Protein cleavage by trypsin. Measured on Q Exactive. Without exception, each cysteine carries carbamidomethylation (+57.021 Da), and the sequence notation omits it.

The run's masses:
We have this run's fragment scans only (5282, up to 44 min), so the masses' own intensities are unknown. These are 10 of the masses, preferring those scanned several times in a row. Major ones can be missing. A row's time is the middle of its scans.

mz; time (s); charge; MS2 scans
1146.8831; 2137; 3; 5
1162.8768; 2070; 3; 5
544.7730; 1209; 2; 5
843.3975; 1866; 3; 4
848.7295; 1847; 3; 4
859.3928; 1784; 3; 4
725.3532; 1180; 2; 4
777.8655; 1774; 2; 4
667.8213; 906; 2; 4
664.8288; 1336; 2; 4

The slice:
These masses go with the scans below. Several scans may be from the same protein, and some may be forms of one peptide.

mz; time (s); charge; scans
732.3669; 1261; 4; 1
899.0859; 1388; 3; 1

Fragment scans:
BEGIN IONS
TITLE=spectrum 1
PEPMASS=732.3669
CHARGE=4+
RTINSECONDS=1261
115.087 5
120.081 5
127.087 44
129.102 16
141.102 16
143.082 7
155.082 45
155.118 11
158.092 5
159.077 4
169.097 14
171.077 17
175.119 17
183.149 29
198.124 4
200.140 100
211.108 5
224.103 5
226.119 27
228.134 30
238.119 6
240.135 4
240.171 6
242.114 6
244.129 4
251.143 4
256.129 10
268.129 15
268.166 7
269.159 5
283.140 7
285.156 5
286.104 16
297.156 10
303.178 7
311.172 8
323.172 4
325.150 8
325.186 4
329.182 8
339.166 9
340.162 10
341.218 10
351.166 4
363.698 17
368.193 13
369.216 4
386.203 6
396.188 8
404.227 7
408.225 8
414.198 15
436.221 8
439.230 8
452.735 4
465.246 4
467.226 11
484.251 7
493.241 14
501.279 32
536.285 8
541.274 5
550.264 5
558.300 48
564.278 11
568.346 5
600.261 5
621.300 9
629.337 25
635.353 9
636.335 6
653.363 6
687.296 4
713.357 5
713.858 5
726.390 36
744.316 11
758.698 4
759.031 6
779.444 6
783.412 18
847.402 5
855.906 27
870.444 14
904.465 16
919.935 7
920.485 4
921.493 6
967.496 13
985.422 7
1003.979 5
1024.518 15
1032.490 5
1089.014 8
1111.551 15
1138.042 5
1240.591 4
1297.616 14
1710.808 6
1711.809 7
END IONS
Suggested sequence: AGITGPIGPPGPAGATGDKGETGPSGPAGPTGAR (0.90)
Peak annotations:
175.119 → y1
303.178 → y3
404.227 → y4
501.279 → y5
251.143 → y5(2+)
558.300 → y6
629.337 → y7
726.390 → y8
363.698 → y8(2+)
783.412 → y9
870.444 → y10
967.496 → y11
484.251 → y11(2+)
1024.518 → y12
158.092 → y1-NH3
541.274 → y6-NH3
325.186 → b4-H2O
224.103 → int. GPS-H2O
226.119 → int. GPA
238.119 → int. TGP-H2O
242.114 → int. GPS
256.129 → int. TGP
268.166 → int. GPI
283.140 → int. GPAG
297.156 → int. PAGA
323.172 → int. PGPA
329.182 → int. GITG
339.166 → int. PSGP
369.216 → int. ITGP
467.226 → int. PSGPAG

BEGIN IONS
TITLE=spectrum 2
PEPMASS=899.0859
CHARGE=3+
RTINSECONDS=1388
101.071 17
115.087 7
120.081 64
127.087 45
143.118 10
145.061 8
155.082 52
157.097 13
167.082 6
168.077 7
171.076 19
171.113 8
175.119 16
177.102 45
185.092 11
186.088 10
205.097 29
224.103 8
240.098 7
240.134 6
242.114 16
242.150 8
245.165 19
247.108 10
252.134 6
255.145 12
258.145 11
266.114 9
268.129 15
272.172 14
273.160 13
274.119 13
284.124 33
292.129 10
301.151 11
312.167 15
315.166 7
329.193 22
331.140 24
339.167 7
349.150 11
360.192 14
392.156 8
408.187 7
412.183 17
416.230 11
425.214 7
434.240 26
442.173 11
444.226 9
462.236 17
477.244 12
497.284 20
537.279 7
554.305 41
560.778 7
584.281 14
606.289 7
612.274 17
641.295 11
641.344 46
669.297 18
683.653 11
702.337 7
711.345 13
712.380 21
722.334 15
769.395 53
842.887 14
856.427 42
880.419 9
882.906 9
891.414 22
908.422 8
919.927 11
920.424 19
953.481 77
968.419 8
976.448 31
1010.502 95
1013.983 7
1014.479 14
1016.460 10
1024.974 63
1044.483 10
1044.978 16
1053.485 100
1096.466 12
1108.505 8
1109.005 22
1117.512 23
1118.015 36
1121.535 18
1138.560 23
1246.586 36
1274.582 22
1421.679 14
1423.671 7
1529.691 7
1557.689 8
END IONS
Suggested sequence: no confident match

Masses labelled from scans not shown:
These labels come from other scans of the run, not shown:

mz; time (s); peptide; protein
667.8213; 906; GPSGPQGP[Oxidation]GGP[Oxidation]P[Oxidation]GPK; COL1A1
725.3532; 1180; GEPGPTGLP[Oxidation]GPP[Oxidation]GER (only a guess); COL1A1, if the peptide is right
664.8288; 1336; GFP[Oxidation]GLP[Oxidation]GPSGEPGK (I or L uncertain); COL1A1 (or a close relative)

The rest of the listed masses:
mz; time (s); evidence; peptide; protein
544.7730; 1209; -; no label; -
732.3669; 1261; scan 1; AGITGPIGPPGPAGATGDKGETGPSGPAGPTGAR; -
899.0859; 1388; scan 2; no label; -
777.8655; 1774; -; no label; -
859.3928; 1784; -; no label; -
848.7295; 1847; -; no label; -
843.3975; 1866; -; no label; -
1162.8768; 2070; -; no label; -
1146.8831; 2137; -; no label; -